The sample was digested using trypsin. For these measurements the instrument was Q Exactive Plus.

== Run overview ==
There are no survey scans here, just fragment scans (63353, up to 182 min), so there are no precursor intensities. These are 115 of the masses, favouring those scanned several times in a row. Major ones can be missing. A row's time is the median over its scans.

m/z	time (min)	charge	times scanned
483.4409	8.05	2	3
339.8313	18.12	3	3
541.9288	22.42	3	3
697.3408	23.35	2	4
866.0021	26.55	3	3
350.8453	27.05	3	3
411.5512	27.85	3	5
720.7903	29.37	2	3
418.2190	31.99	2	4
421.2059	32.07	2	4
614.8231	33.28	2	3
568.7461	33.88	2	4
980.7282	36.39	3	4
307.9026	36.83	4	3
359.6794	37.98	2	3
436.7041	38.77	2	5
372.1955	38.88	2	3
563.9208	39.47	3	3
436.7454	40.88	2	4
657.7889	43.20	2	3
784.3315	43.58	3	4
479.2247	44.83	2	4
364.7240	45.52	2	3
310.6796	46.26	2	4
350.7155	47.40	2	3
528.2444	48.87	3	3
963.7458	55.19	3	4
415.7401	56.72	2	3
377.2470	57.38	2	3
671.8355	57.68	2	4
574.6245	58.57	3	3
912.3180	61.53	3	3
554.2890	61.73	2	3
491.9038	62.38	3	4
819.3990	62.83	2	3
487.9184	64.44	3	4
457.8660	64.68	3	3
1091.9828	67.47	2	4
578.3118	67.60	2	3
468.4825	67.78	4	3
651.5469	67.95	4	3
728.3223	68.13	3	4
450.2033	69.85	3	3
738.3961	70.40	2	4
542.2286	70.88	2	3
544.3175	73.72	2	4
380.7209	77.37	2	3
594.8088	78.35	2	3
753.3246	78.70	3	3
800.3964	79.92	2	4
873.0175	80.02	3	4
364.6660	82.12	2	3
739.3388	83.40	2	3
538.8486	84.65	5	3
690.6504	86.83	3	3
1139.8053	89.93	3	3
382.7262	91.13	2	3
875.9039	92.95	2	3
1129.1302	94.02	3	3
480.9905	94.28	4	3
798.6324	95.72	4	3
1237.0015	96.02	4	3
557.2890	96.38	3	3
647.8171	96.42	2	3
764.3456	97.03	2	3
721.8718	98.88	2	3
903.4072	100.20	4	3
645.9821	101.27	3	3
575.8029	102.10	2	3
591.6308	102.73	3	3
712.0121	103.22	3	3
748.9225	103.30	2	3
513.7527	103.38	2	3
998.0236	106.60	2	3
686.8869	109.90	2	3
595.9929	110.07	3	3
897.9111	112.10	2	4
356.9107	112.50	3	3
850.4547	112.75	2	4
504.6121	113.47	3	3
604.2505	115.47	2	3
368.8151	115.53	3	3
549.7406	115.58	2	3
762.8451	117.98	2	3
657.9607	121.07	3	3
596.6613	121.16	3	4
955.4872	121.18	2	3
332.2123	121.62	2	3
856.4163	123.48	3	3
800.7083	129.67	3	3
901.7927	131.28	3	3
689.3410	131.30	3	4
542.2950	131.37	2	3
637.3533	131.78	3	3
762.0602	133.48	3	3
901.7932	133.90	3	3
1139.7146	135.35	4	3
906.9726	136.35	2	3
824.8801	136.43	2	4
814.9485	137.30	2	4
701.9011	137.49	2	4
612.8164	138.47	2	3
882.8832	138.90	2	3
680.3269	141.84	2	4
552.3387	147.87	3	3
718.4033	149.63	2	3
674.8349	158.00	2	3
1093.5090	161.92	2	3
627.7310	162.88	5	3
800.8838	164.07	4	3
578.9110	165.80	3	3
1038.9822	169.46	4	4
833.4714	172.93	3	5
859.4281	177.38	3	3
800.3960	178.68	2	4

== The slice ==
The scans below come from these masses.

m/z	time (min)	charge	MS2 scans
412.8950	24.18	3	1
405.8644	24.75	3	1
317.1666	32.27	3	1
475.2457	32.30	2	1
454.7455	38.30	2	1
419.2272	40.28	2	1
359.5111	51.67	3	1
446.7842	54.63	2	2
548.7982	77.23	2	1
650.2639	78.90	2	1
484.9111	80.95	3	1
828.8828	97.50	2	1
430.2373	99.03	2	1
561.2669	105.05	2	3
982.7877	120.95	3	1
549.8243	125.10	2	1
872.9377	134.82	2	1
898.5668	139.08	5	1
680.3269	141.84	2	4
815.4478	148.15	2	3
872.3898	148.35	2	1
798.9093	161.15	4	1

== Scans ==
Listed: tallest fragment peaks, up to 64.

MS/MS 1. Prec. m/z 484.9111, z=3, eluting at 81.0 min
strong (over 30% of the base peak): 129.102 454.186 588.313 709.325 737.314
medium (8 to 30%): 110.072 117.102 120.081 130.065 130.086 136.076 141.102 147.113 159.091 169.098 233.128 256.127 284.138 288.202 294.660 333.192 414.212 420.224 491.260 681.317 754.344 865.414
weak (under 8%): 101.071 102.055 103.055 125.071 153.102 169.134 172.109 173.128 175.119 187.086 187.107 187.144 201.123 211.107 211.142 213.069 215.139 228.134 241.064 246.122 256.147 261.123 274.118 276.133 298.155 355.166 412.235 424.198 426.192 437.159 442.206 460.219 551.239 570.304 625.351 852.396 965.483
Matches:
* C(pyrocam)PGRPWKPASWK | 0.70
* another sequence or form | 0.30
Ions assigned:
mz,ion
147.11,y1+
333.19,y2+
420.22,y3+
491.26,y4+
588.31,y5+
294.66,y5++
241.06,b2+
454.19,b4+
551.24,b5+
737.31,b6+
865.41,b7+
129.10,y1-H2O+
130.09,y1-NH3+
570.30,y5-H2O+
437.16,b4-NH3+
213.07,a2+
426.19,a4+
709.33,a6+
141.10,int. PA-CO
169.10,int. PA
246.12,int. SW-CO
256.13,int. PAS
274.12,int. SW
284.14,int. PW
412.24,int. PWK
442.21,int. PASW
159.09,immonium W

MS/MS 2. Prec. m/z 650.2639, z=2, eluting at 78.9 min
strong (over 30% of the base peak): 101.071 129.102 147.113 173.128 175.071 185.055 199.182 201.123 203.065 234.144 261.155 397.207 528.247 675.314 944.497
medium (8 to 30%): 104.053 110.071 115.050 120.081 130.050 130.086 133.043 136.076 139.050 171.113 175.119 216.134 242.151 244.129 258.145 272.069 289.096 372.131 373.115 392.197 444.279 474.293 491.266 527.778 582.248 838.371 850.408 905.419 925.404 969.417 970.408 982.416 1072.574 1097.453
Matches:
* DSDGSYFMYSK | 0.99
Ions assigned:
mz,ion
147.11,y1+
234.14,y2+
397.21,y3+
528.25,y4+
675.31,y5+
838.37,y6+
925.40,y7+
982.42,y8+
1097.45,y9+
203.07,b2+
129.10,y1-H2O+
130.09,y1-NH3+
216.13,y2-H2O+
185.06,b2-H2O+
175.07,a2+
104.05,immonium M
120.08,immonium F
136.08,immonium Y

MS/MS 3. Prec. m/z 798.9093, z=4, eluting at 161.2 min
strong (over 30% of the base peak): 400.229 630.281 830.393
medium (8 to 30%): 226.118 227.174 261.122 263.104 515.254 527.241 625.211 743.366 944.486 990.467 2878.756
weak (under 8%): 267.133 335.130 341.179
Matches:
* MTM(ox)NMMGLLQLSGPDKVTIGLLSLDDPQR as its M+2 isotope | 0.20
* MTMNM(ox)MGLLQLSGPDKVTIGLLSLDDPQR as its M+2 isotope | 0.20
* M(ox)TMNMMGLLQLSGPDKVTIGLLSLDDPQR as its M+2 isotope | 0.15
* another sequence or form | 0.45
Ions assigned for the leading candidate:
mz,ion
400.23,y3+
515.25,y4+
630.28,y5+
743.37,y6+
830.39,y7+
625.21,b5+
226.12,int. PQ
227.17,int. LL
341.18,int. PDK

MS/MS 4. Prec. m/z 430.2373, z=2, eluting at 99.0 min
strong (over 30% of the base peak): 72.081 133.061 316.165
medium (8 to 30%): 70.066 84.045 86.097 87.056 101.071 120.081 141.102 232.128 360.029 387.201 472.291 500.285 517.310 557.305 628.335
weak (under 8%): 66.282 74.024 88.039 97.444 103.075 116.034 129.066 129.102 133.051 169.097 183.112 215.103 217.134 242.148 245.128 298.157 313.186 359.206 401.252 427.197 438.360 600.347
Matches:
* APFALQVN | 0.99
Ions assigned:
mz,ion
133.06,y1+
232.13,y2+
169.10,b2+
316.17,b3+
387.20,b4+
500.29,b5+
116.03,y1-NH3+
215.10,y2-NH3+
298.16,b3-H2O+
141.10,a2+
359.21,a4+
472.29,a5+
217.13,int. PF-CO
242.15,int. LQ
245.13,int. PF
313.19,int. ALQ
557.31,int. PFALQ
70.07,immonium P
72.08,immonium V
84.05,immonium Q-NH3
86.10,immonium L/I
87.06,immonium N
101.07,immonium Q
120.08,immonium F

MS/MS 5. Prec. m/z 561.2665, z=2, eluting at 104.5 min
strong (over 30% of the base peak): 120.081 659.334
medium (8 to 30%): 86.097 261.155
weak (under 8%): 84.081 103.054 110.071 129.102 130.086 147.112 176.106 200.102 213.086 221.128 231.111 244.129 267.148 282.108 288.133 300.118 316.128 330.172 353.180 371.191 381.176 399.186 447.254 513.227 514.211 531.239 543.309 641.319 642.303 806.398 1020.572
Matches:
* (pyro)-QGFFPDSVNK | 0.99
Ions assigned:
mz,ion
147.11,y1+
261.16,y2+
447.25,y4+
659.33,y6+
330.17,y6++
806.40,y7+
316.13,b3+
129.10,y1-H2O+
130.09,y1-NH3+
244.13,y2-NH3+
641.32,y6-H2O+
642.30,y6-NH3+
288.13,a3+
213.09,int. PD
282.11,int. PDS-H2O
300.12,int. PDS
399.19,int. PDSV
513.23,int. PDSVN
84.08,immonium K-NH3
120.08,immonium F

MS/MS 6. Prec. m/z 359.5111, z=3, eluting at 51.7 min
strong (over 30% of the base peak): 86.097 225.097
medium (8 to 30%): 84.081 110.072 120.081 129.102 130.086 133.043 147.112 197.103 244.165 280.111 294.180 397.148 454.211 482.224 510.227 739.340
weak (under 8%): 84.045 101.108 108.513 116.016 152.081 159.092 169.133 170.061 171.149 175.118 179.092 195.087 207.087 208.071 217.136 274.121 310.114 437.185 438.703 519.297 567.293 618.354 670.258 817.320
Matches:
* LSHGDIC(cam)FK | 0.99
Ions assigned:
mz,ion
147.11,y1+
294.18,y2+
454.21,y3+
567.29,y4+
739.34,y6+
438.70,y7++
482.22,y8++
510.23,b5+
129.10,y1-H2O+
130.09,y1-NH3+
437.19,y3-NH3+
195.09,int. HG
197.10,int. SH-CO
207.09,int. SH-H2O
225.10,int. SH
274.12,int. IC(cam)
310.11,int. HGD
84.08,immonium K-NH3
86.10,immonium L/I
101.11,immonium K
110.07,immonium H
120.08,immonium F
133.04,immonium C(cam)

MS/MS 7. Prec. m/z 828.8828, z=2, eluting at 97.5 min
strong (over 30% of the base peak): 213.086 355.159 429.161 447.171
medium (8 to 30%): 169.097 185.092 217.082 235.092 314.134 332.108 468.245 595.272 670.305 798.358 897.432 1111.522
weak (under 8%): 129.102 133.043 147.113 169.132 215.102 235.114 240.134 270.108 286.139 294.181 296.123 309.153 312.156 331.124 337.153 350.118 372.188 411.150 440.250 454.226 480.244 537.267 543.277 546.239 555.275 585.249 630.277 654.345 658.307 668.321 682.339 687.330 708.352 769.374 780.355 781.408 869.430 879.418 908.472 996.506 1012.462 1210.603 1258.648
Matches:
* VDVPAADLSDQVPDTD | 0.90
Ions assigned:
mz,ion
235.09,y2+
350.12,y3+
447.17,y4+
546.24,y5+
215.10,b2+
668.32,b7+
781.41,b8+
1111.52,b11+
1210.60,b12+
217.08,y2-H2O+
332.11,y3-H2O+
429.16,y4-H2O+
169.10,int. PA
185.09,int. PD-CO
213.09,int. PD
240.13,int. PAA
296.12,int. PDT-H2O
312.16,int. DVP
314.13,int. PDT
331.12,int. SDQ
355.16,int. PAAD
468.25,int. PAADL
555.28,int. PAADLS

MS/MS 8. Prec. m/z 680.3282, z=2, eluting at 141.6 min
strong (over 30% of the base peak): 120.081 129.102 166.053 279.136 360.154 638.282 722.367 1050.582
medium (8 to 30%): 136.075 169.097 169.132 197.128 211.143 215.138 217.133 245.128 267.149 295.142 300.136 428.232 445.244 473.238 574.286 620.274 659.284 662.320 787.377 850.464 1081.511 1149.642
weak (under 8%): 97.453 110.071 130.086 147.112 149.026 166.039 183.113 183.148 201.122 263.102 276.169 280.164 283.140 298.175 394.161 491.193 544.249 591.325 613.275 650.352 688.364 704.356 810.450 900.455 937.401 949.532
Matches:
* FFKPAMPFDLM(ox) | 0.99
Ions assigned:
mz,ion
166.05,y1+
279.14,y2+
394.16,y3+
638.28,y5+
937.40,y8+
295.14,b2+
591.33,b5+
722.37,b6+
1081.51,b9+
215.14,y2-CH4SO+
574.29,y5-CH4SO+
620.27,y5-H2O+
704.36,b6-H2O+
267.15,a2+
300.14,int. PAM
360.15,int. PFD
428.23,int. KPAM
473.24,int. PFDL
491.19,int. MPFD
659.28,int. PAMPFD
120.08,immonium F

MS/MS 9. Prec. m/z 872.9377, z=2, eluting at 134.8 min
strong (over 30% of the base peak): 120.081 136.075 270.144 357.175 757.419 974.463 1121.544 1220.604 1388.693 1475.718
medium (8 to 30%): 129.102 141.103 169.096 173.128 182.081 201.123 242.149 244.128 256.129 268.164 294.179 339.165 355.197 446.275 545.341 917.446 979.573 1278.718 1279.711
Matches:
* (ac)-AGVSPAVFGC(cam)PDVTLGR | 0.99
Ions assigned:
mz,ion
446.28,y4+
545.34,y5+
757.42,y7+
917.45,y8+
974.46,y9+
1121.54,y10+
1220.60,y11+
1388.69,y13+
1475.72,y14+
270.14,b3+
357.18,b4+
339.17,b4-H2O+
242.15,a3+
141.10,int. PA-CO
169.10,int. PA
173.13,int. VT-CO
201.12,int. VT
244.13,int. GVS
256.13,int. SPA
268.16,int. PAV
355.20,int. VSPA
120.08,immonium F

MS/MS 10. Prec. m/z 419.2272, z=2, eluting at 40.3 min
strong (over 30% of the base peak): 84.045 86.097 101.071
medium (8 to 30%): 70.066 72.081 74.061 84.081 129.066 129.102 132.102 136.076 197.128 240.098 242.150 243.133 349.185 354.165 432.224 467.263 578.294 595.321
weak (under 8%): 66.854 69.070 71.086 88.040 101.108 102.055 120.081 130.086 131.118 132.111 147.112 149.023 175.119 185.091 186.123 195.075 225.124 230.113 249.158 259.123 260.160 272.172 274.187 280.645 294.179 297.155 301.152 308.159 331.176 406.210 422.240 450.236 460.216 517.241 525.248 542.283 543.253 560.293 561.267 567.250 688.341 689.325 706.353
Matches:
* KGYTQQL | 0.98
Ions assigned:
mz,ion
132.10,y1+
260.16,y2+
186.12,b2+
349.19,b3+
450.24,b4+
578.29,b5+
706.35,b6+
242.15,y2-H2O+
243.13,y2-NH3+
331.18,b3-H2O+
432.22,b4-H2O+
561.27,b5-NH3+
280.65,b5-H2O++
688.34,b6-H2O+
689.33,b6-NH3+
101.11,a1+
422.24,a4+
230.11,int. TQ
74.06,immonium T
84.05,immonium Q-NH3
84.08,immonium K-NH3
86.10,immonium L/I
101.07,immonium Q
136.08,immonium Y

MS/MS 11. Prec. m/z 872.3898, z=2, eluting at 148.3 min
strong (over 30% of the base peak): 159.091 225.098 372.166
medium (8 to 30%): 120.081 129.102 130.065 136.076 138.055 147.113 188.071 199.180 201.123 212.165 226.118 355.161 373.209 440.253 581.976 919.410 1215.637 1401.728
Matches: unidentified

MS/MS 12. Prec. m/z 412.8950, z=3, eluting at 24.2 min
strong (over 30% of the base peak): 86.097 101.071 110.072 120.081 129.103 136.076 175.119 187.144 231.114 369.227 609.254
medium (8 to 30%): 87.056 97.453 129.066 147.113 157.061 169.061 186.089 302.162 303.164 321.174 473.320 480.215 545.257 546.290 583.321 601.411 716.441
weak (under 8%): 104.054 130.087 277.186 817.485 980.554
Matches:
* AGQYTDKGLRK | 0.99
Ions assigned:
mz,ion
147.11,y1+
473.32,y4+
601.41,y5+
716.44,y6+
817.49,y7+
980.55,y8+
583.32,y10++
129.07,b2+
129.10,y1-H2O+
130.09,y1-NH3+
546.29,y9-NH3++
101.07,a2+
86.10,immonium L/I
136.08,immonium Y

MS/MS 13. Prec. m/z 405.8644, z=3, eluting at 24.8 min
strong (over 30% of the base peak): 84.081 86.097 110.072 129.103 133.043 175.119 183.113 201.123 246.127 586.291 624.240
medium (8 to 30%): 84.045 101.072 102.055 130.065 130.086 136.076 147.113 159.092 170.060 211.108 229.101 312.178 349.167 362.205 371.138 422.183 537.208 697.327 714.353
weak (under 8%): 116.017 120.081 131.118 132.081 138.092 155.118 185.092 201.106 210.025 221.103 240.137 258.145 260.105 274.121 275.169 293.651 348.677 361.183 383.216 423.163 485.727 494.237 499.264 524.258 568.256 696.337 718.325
Matches:
* EVC(cam)IQSHSQK | 0.99
Ions assigned:
mz,ion
147.11,y1+
275.17,y2+
138.09,y2++
362.21,y3+
499.26,y4+
586.29,y5+
293.65,y5++
714.35,y6+
494.24,y8++
129.10,y1-H2O+
130.09,y1-NH3+
258.15,y2-NH3+
696.34,y6-H2O+
697.33,y6-NH3+
348.68,y6-H2O++
349.17,y6-NH3++
485.73,y8-NH3++
211.11,b2-H2O+
371.14,b3-H2O+
102.06,a1+
201.12,a2+
84.05,immonium E-H2O
84.08,immonium K-NH3
86.10,immonium L/I
101.07,immonium Q
110.07,immonium H
133.04,immonium C(cam)

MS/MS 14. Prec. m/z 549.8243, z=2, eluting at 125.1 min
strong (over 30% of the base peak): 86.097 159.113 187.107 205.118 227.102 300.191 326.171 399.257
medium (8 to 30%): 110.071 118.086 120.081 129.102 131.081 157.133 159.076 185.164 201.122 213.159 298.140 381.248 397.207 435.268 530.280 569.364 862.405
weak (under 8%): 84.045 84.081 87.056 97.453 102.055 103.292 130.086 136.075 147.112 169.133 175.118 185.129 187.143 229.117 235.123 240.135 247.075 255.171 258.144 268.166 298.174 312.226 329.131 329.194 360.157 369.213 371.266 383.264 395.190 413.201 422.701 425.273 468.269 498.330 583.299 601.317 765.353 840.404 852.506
Matches:
* SVLVVAPEVSV | 0.99
Ions assigned:
mz,ion
118.09,y1+
205.12,y2+
530.28,y5+
601.32,y6+
187.11,b2+
300.19,b3+
399.26,b4+
498.33,b5+
569.36,b6+
381.25,b4-H2O+
159.11,a2+
371.27,a4+
185.16,int. VL-CO
201.12,int. EV-CO
213.16,int. VL
227.10,int. PE
229.12,int. EV
268.17,int. VAP
298.14,int. APE
312.23,int. VLV
326.17,int. PEV
383.26,int. LVVA
397.21,int. VAPE
413.20,int. PEVS
84.05,immonium E-H2O
86.10,immonium L/I
102.06,immonium E

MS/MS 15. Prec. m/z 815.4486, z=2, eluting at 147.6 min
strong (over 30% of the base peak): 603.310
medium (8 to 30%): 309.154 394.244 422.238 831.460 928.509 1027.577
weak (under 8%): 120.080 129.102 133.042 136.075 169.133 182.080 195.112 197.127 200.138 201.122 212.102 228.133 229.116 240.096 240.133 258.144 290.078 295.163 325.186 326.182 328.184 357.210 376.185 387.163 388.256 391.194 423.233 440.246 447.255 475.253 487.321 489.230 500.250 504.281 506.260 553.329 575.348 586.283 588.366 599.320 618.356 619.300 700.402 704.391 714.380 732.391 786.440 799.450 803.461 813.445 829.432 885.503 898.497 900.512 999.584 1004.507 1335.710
Matches:
* VEKFDLVPVPPNLY | 0.99
Ions assigned:
mz,ion
182.08,y1+
295.16,y2+
506.26,y4+
603.31,y5+
898.50,y8+
229.12,b2+
357.21,b3+
504.28,b4+
619.30,b5+
732.39,b6+
831.46,b7+
928.51,b8+
1027.58,b9+
1335.71,b12+
391.19,y3-H2O+
489.23,y4-NH3+
586.28,y5-NH3+
714.38,b6-H2O+
813.45,b7-H2O+
201.12,a2+
704.39,a6+
803.46,a7+
900.51,a8+
999.58,a9+
169.13,int. VP-CO
195.11,int. PP
197.13,int. VP
200.14,int. NL-CO
212.10,int. PN
228.13,int. NL
240.13,int. EK-H2O
258.14,int. EK
309.15,int. PPN
325.19,int. PNL
328.18,int. DLV
376.19,int. FDL
422.24,int. PPNL
475.25,int. FDLV
618.36,int. PVPPNL
120.08,immonium F
136.08,immonium Y

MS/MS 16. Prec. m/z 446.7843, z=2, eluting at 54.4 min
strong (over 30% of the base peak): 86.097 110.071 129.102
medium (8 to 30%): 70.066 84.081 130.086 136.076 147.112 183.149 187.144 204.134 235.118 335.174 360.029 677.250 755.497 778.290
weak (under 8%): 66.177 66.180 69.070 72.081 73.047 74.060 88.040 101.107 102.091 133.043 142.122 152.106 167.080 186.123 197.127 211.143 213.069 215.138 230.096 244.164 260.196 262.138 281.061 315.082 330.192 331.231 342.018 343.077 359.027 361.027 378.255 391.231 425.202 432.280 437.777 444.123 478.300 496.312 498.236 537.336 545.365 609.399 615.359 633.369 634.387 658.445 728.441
Matches:
* HPIITALK | 0.99
Ions assigned:
mz,ion
147.11,y1+
260.20,y2+
331.23,y3+
432.28,y4+
545.37,y5+
658.45,y6+
755.50,y7+
378.26,y7++
235.12,b2+
633.37,b6+
129.10,y1-H2O+
130.09,y1-NH3+
330.19,b3-H2O+
615.36,b6-H2O+
728.44,b7-H2O+
437.78,parent-H2O++
183.15,int. PI-CO
187.14,int. IT-CO
197.13,int. IT-H2O
211.14,int. PI
215.14,int. IT
496.31,int. PIITA
609.40,int. PIITAL
70.07,immonium P
74.06,immonium T
84.08,immonium K-NH3
86.10,immonium L/I
101.11,immonium K
110.07,immonium H

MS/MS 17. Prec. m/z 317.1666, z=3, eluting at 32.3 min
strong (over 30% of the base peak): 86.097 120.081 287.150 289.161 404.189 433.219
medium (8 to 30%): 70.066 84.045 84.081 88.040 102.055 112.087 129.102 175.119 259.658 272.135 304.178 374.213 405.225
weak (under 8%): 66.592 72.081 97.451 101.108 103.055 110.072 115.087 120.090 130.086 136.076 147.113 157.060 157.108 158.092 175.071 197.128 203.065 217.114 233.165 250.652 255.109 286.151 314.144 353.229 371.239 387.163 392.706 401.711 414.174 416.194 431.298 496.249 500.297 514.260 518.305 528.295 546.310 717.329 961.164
Matches:
* FRELDNR | 0.99
Ions assigned:
mz,ion
175.12,y1+
289.16,y2+
404.19,y3+
401.71,y6++
304.18,b2+
433.22,b3+
217.11,b3++
546.31,b4+
157.11,y1-H2O+
158.09,y1-NH3+
272.14,y2-NH3+
387.16,y3-NH3+
392.71,y6-H2O++
287.15,b2-NH3+
416.19,b3-NH3+
528.30,b4-H2O+
405.23,a3+
518.31,a4+
286.15,int. RE
514.26,int. RELD
84.05,immonium E-H2O
86.10,immonium L/I
88.04,immonium D
102.06,immonium E
112.09,immonium R-NH3
120.08,immonium F

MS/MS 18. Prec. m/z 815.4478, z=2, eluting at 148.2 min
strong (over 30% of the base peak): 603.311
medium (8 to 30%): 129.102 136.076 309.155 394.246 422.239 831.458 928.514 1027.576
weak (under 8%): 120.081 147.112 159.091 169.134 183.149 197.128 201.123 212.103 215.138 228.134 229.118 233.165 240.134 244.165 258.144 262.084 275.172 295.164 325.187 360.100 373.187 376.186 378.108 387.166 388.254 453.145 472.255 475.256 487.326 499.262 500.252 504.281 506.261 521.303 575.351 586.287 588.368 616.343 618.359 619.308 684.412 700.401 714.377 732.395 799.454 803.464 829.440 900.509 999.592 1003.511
Same precursor as scan 15. The peaks in common include that scan's b5+, b6+, b7+, b8+, b9+, y2+, y4+ and y5+.
Matches:
* VEKFDLVPVPPNLY | 0.99
Ions assigned:
mz,ion
295.16,y2+
506.26,y4+
603.31,y5+
229.12,b2+
504.28,b4+
619.31,b5+
732.40,b6+
831.46,b7+
928.51,b8+
1027.58,b9+
586.29,y5-NH3+
714.38,b6-H2O+
201.12,a2+
803.46,a7+
999.59,a9+
169.13,int. VP-CO
197.13,int. VP
212.10,int. PN
228.13,int. NL
240.13,int. EK-H2O
258.14,int. EK
309.16,int. PPN
325.19,int. PNL
376.19,int. FDL
422.24,int. PPNL
475.26,int. FDLV
618.36,int. PVPPNL
120.08,immonium F
136.08,immonium Y

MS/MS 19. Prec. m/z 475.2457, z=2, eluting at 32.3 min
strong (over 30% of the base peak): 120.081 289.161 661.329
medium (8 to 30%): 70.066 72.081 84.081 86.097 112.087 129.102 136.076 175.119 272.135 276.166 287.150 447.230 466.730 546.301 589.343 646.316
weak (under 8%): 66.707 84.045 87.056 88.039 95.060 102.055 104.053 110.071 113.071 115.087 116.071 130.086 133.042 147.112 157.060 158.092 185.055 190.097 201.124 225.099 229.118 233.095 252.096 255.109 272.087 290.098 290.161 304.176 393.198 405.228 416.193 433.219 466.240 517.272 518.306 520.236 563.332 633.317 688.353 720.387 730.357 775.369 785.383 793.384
The same neutral mass as scan 17, at another charge and at about the same time. Recurring here: scan 17's b2+, b3+, b4+, y1+ and y2+.
Matches:
* FRELDNR | 0.99
Ions assigned:
mz,ion
175.12,y1+
289.16,y2+
517.27,y4+
646.32,y5+
304.18,b2+
433.22,b3+
546.30,b4+
661.33,b5+
775.37,b6+
158.09,y1-NH3+
272.14,y2-NH3+
785.38,y6-NH3+
393.20,y6-NH3++
287.15,b2-NH3+
416.19,b3-NH3+
405.23,a3+
518.31,a4+
466.24,parent-H2O++
466.73,parent-NH3++
201.12,int. LD-CO
229.12,int. LD
84.05,immonium E-H2O
86.10,immonium L/I
87.06,immonium N
88.04,immonium D
102.06,immonium E
112.09,immonium R-NH3
120.08,immonium F

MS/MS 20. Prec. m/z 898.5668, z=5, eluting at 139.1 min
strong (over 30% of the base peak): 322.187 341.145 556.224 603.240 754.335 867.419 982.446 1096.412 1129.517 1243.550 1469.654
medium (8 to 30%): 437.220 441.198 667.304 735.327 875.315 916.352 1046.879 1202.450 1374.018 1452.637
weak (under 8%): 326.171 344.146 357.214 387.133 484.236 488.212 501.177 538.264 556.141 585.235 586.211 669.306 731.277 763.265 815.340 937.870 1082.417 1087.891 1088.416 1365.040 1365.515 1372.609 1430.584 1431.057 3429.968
Matches:
* DSDGDGRGDAC(cam)KDDFDHDNVPDIDDIC(cam)PENFDISETDFR | 0.90
Ions assigned:
mz,ion
322.19,y2+
538.26,y4+
667.30,y5+
754.34,y6+
867.42,y7+
982.45,y8+
1129.52,y9+
1243.55,y10+
1372.61,y11+
1469.65,y12+
735.33,y12++
815.34,y13++
875.32,b9+
1046.88,b19++
1096.41,b20++
731.28,b20+++
1202.45,b22++
1374.02,b25++
916.35,b25+++
1452.64,y12-NH3+
1087.89,b20-NH3++
1365.52,b25-NH3++
326.17,int. PDI
341.15,int. PEN
344.15,int. DID
387.13,int. C(cam)PE
441.20,int. PDID
488.21,int. PENF
501.18,int. C(cam)PEN
556.22,int. PDIDD
603.24,int. PENFD
669.31,int. PDIDDI

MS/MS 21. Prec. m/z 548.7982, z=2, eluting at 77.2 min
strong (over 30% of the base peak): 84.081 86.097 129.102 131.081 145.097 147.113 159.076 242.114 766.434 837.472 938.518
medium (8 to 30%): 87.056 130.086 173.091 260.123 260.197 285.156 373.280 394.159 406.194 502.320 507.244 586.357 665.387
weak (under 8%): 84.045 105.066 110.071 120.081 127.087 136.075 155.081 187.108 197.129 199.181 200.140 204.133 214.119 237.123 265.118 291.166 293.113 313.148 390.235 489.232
Matches:
* SATATYELLK | 0.99
Ions assigned:
mz,ion
147.11,y1+
260.20,y2+
373.28,y3+
502.32,y4+
665.39,y5+
766.43,y6+
837.47,y7+
938.52,y8+
159.08,b2+
260.12,b3+
129.10,y1-H2O+
130.09,y1-NH3+
242.11,b3-H2O+
313.15,b4-H2O+
131.08,a2+
145.10,int. AT-CO
155.08,int. AT-H2O
173.09,int. AT
237.12,int. TY-CO
265.12,int. TY
293.11,int. YE
394.16,int. TYE
406.19,int. YEL
507.24,int. TYEL
84.05,immonium E-H2O
84.08,immonium K-NH3
86.10,immonium L/I
136.08,immonium Y

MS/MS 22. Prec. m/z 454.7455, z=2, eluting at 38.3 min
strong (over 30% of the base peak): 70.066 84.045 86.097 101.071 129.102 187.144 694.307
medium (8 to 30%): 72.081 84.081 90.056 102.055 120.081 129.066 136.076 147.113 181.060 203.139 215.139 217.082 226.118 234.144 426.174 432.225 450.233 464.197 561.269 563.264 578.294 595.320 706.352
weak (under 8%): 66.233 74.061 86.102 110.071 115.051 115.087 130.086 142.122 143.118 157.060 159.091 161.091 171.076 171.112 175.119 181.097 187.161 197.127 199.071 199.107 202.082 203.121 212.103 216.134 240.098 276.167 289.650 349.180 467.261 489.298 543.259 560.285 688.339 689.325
Matches: unassigned

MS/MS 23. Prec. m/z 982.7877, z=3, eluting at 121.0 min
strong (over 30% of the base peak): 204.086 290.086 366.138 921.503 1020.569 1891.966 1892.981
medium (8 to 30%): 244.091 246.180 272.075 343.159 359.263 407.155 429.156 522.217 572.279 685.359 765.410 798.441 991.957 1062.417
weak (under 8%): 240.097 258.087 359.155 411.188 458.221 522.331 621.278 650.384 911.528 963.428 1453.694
Matches:
* YTEQVQDVPC(cam)GNTC(cam)C(cam)LVGVDQYIVK as its M+1 isotope | 0.90
Ions assigned:
mz,ion
246.18,y2+
359.26,y3+
522.33,y4+
650.38,y5+
765.41,y6+
921.50,y8+
1020.57,y9+
1453.69,y12+
991.96,y17++
522.22,b4+
621.28,b5+
963.43,b8+
343.16,int. VQD
359.16,int. TEQ
407.16,int. DQY
429.16,int. PC(cam)GN
458.22,int. TEQV

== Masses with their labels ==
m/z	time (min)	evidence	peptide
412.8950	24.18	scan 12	AGQYTDKGLRK
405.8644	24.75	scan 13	EVC(cam)IQSHSQK
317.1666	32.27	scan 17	FRELDNR
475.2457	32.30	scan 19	FRELDNR
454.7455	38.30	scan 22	not assigned
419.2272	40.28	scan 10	KGYTQQL
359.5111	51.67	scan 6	LSHGDIC(cam)FK
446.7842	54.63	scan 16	HPIITALK
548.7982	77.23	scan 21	SATATYELLK
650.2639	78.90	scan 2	DSDGSYFMYSK
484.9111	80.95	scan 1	C(pyrocam)PGRPWKPASWK (uncertain)
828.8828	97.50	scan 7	VDVPAADLSDQVPDTD
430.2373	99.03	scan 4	APFALQVN
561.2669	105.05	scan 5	(pyro)-QGFFPDSVNK
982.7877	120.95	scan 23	YTEQVQDVPC(cam)GNTC(cam)C(cam)LVGVDQYIVK as its M+1 isotope
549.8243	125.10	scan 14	SVLVVAPEVSV
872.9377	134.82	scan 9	(ac)-AGVSPAVFGC(cam)PDVTLGR
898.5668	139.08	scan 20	DSDGDGRGDAC(cam)KDDFDHDNVPDIDDIC(cam)PENFDISETDFR
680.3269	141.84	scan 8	FFKPAMPFDLM(ox)
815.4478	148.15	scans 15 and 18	VEKFDLVPVPPNLY
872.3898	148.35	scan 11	not assigned
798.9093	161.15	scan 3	MTM(ox)NMMGLLQLSGPDKVTIGLLSLDDPQR as its M+2 isotope (only a guess)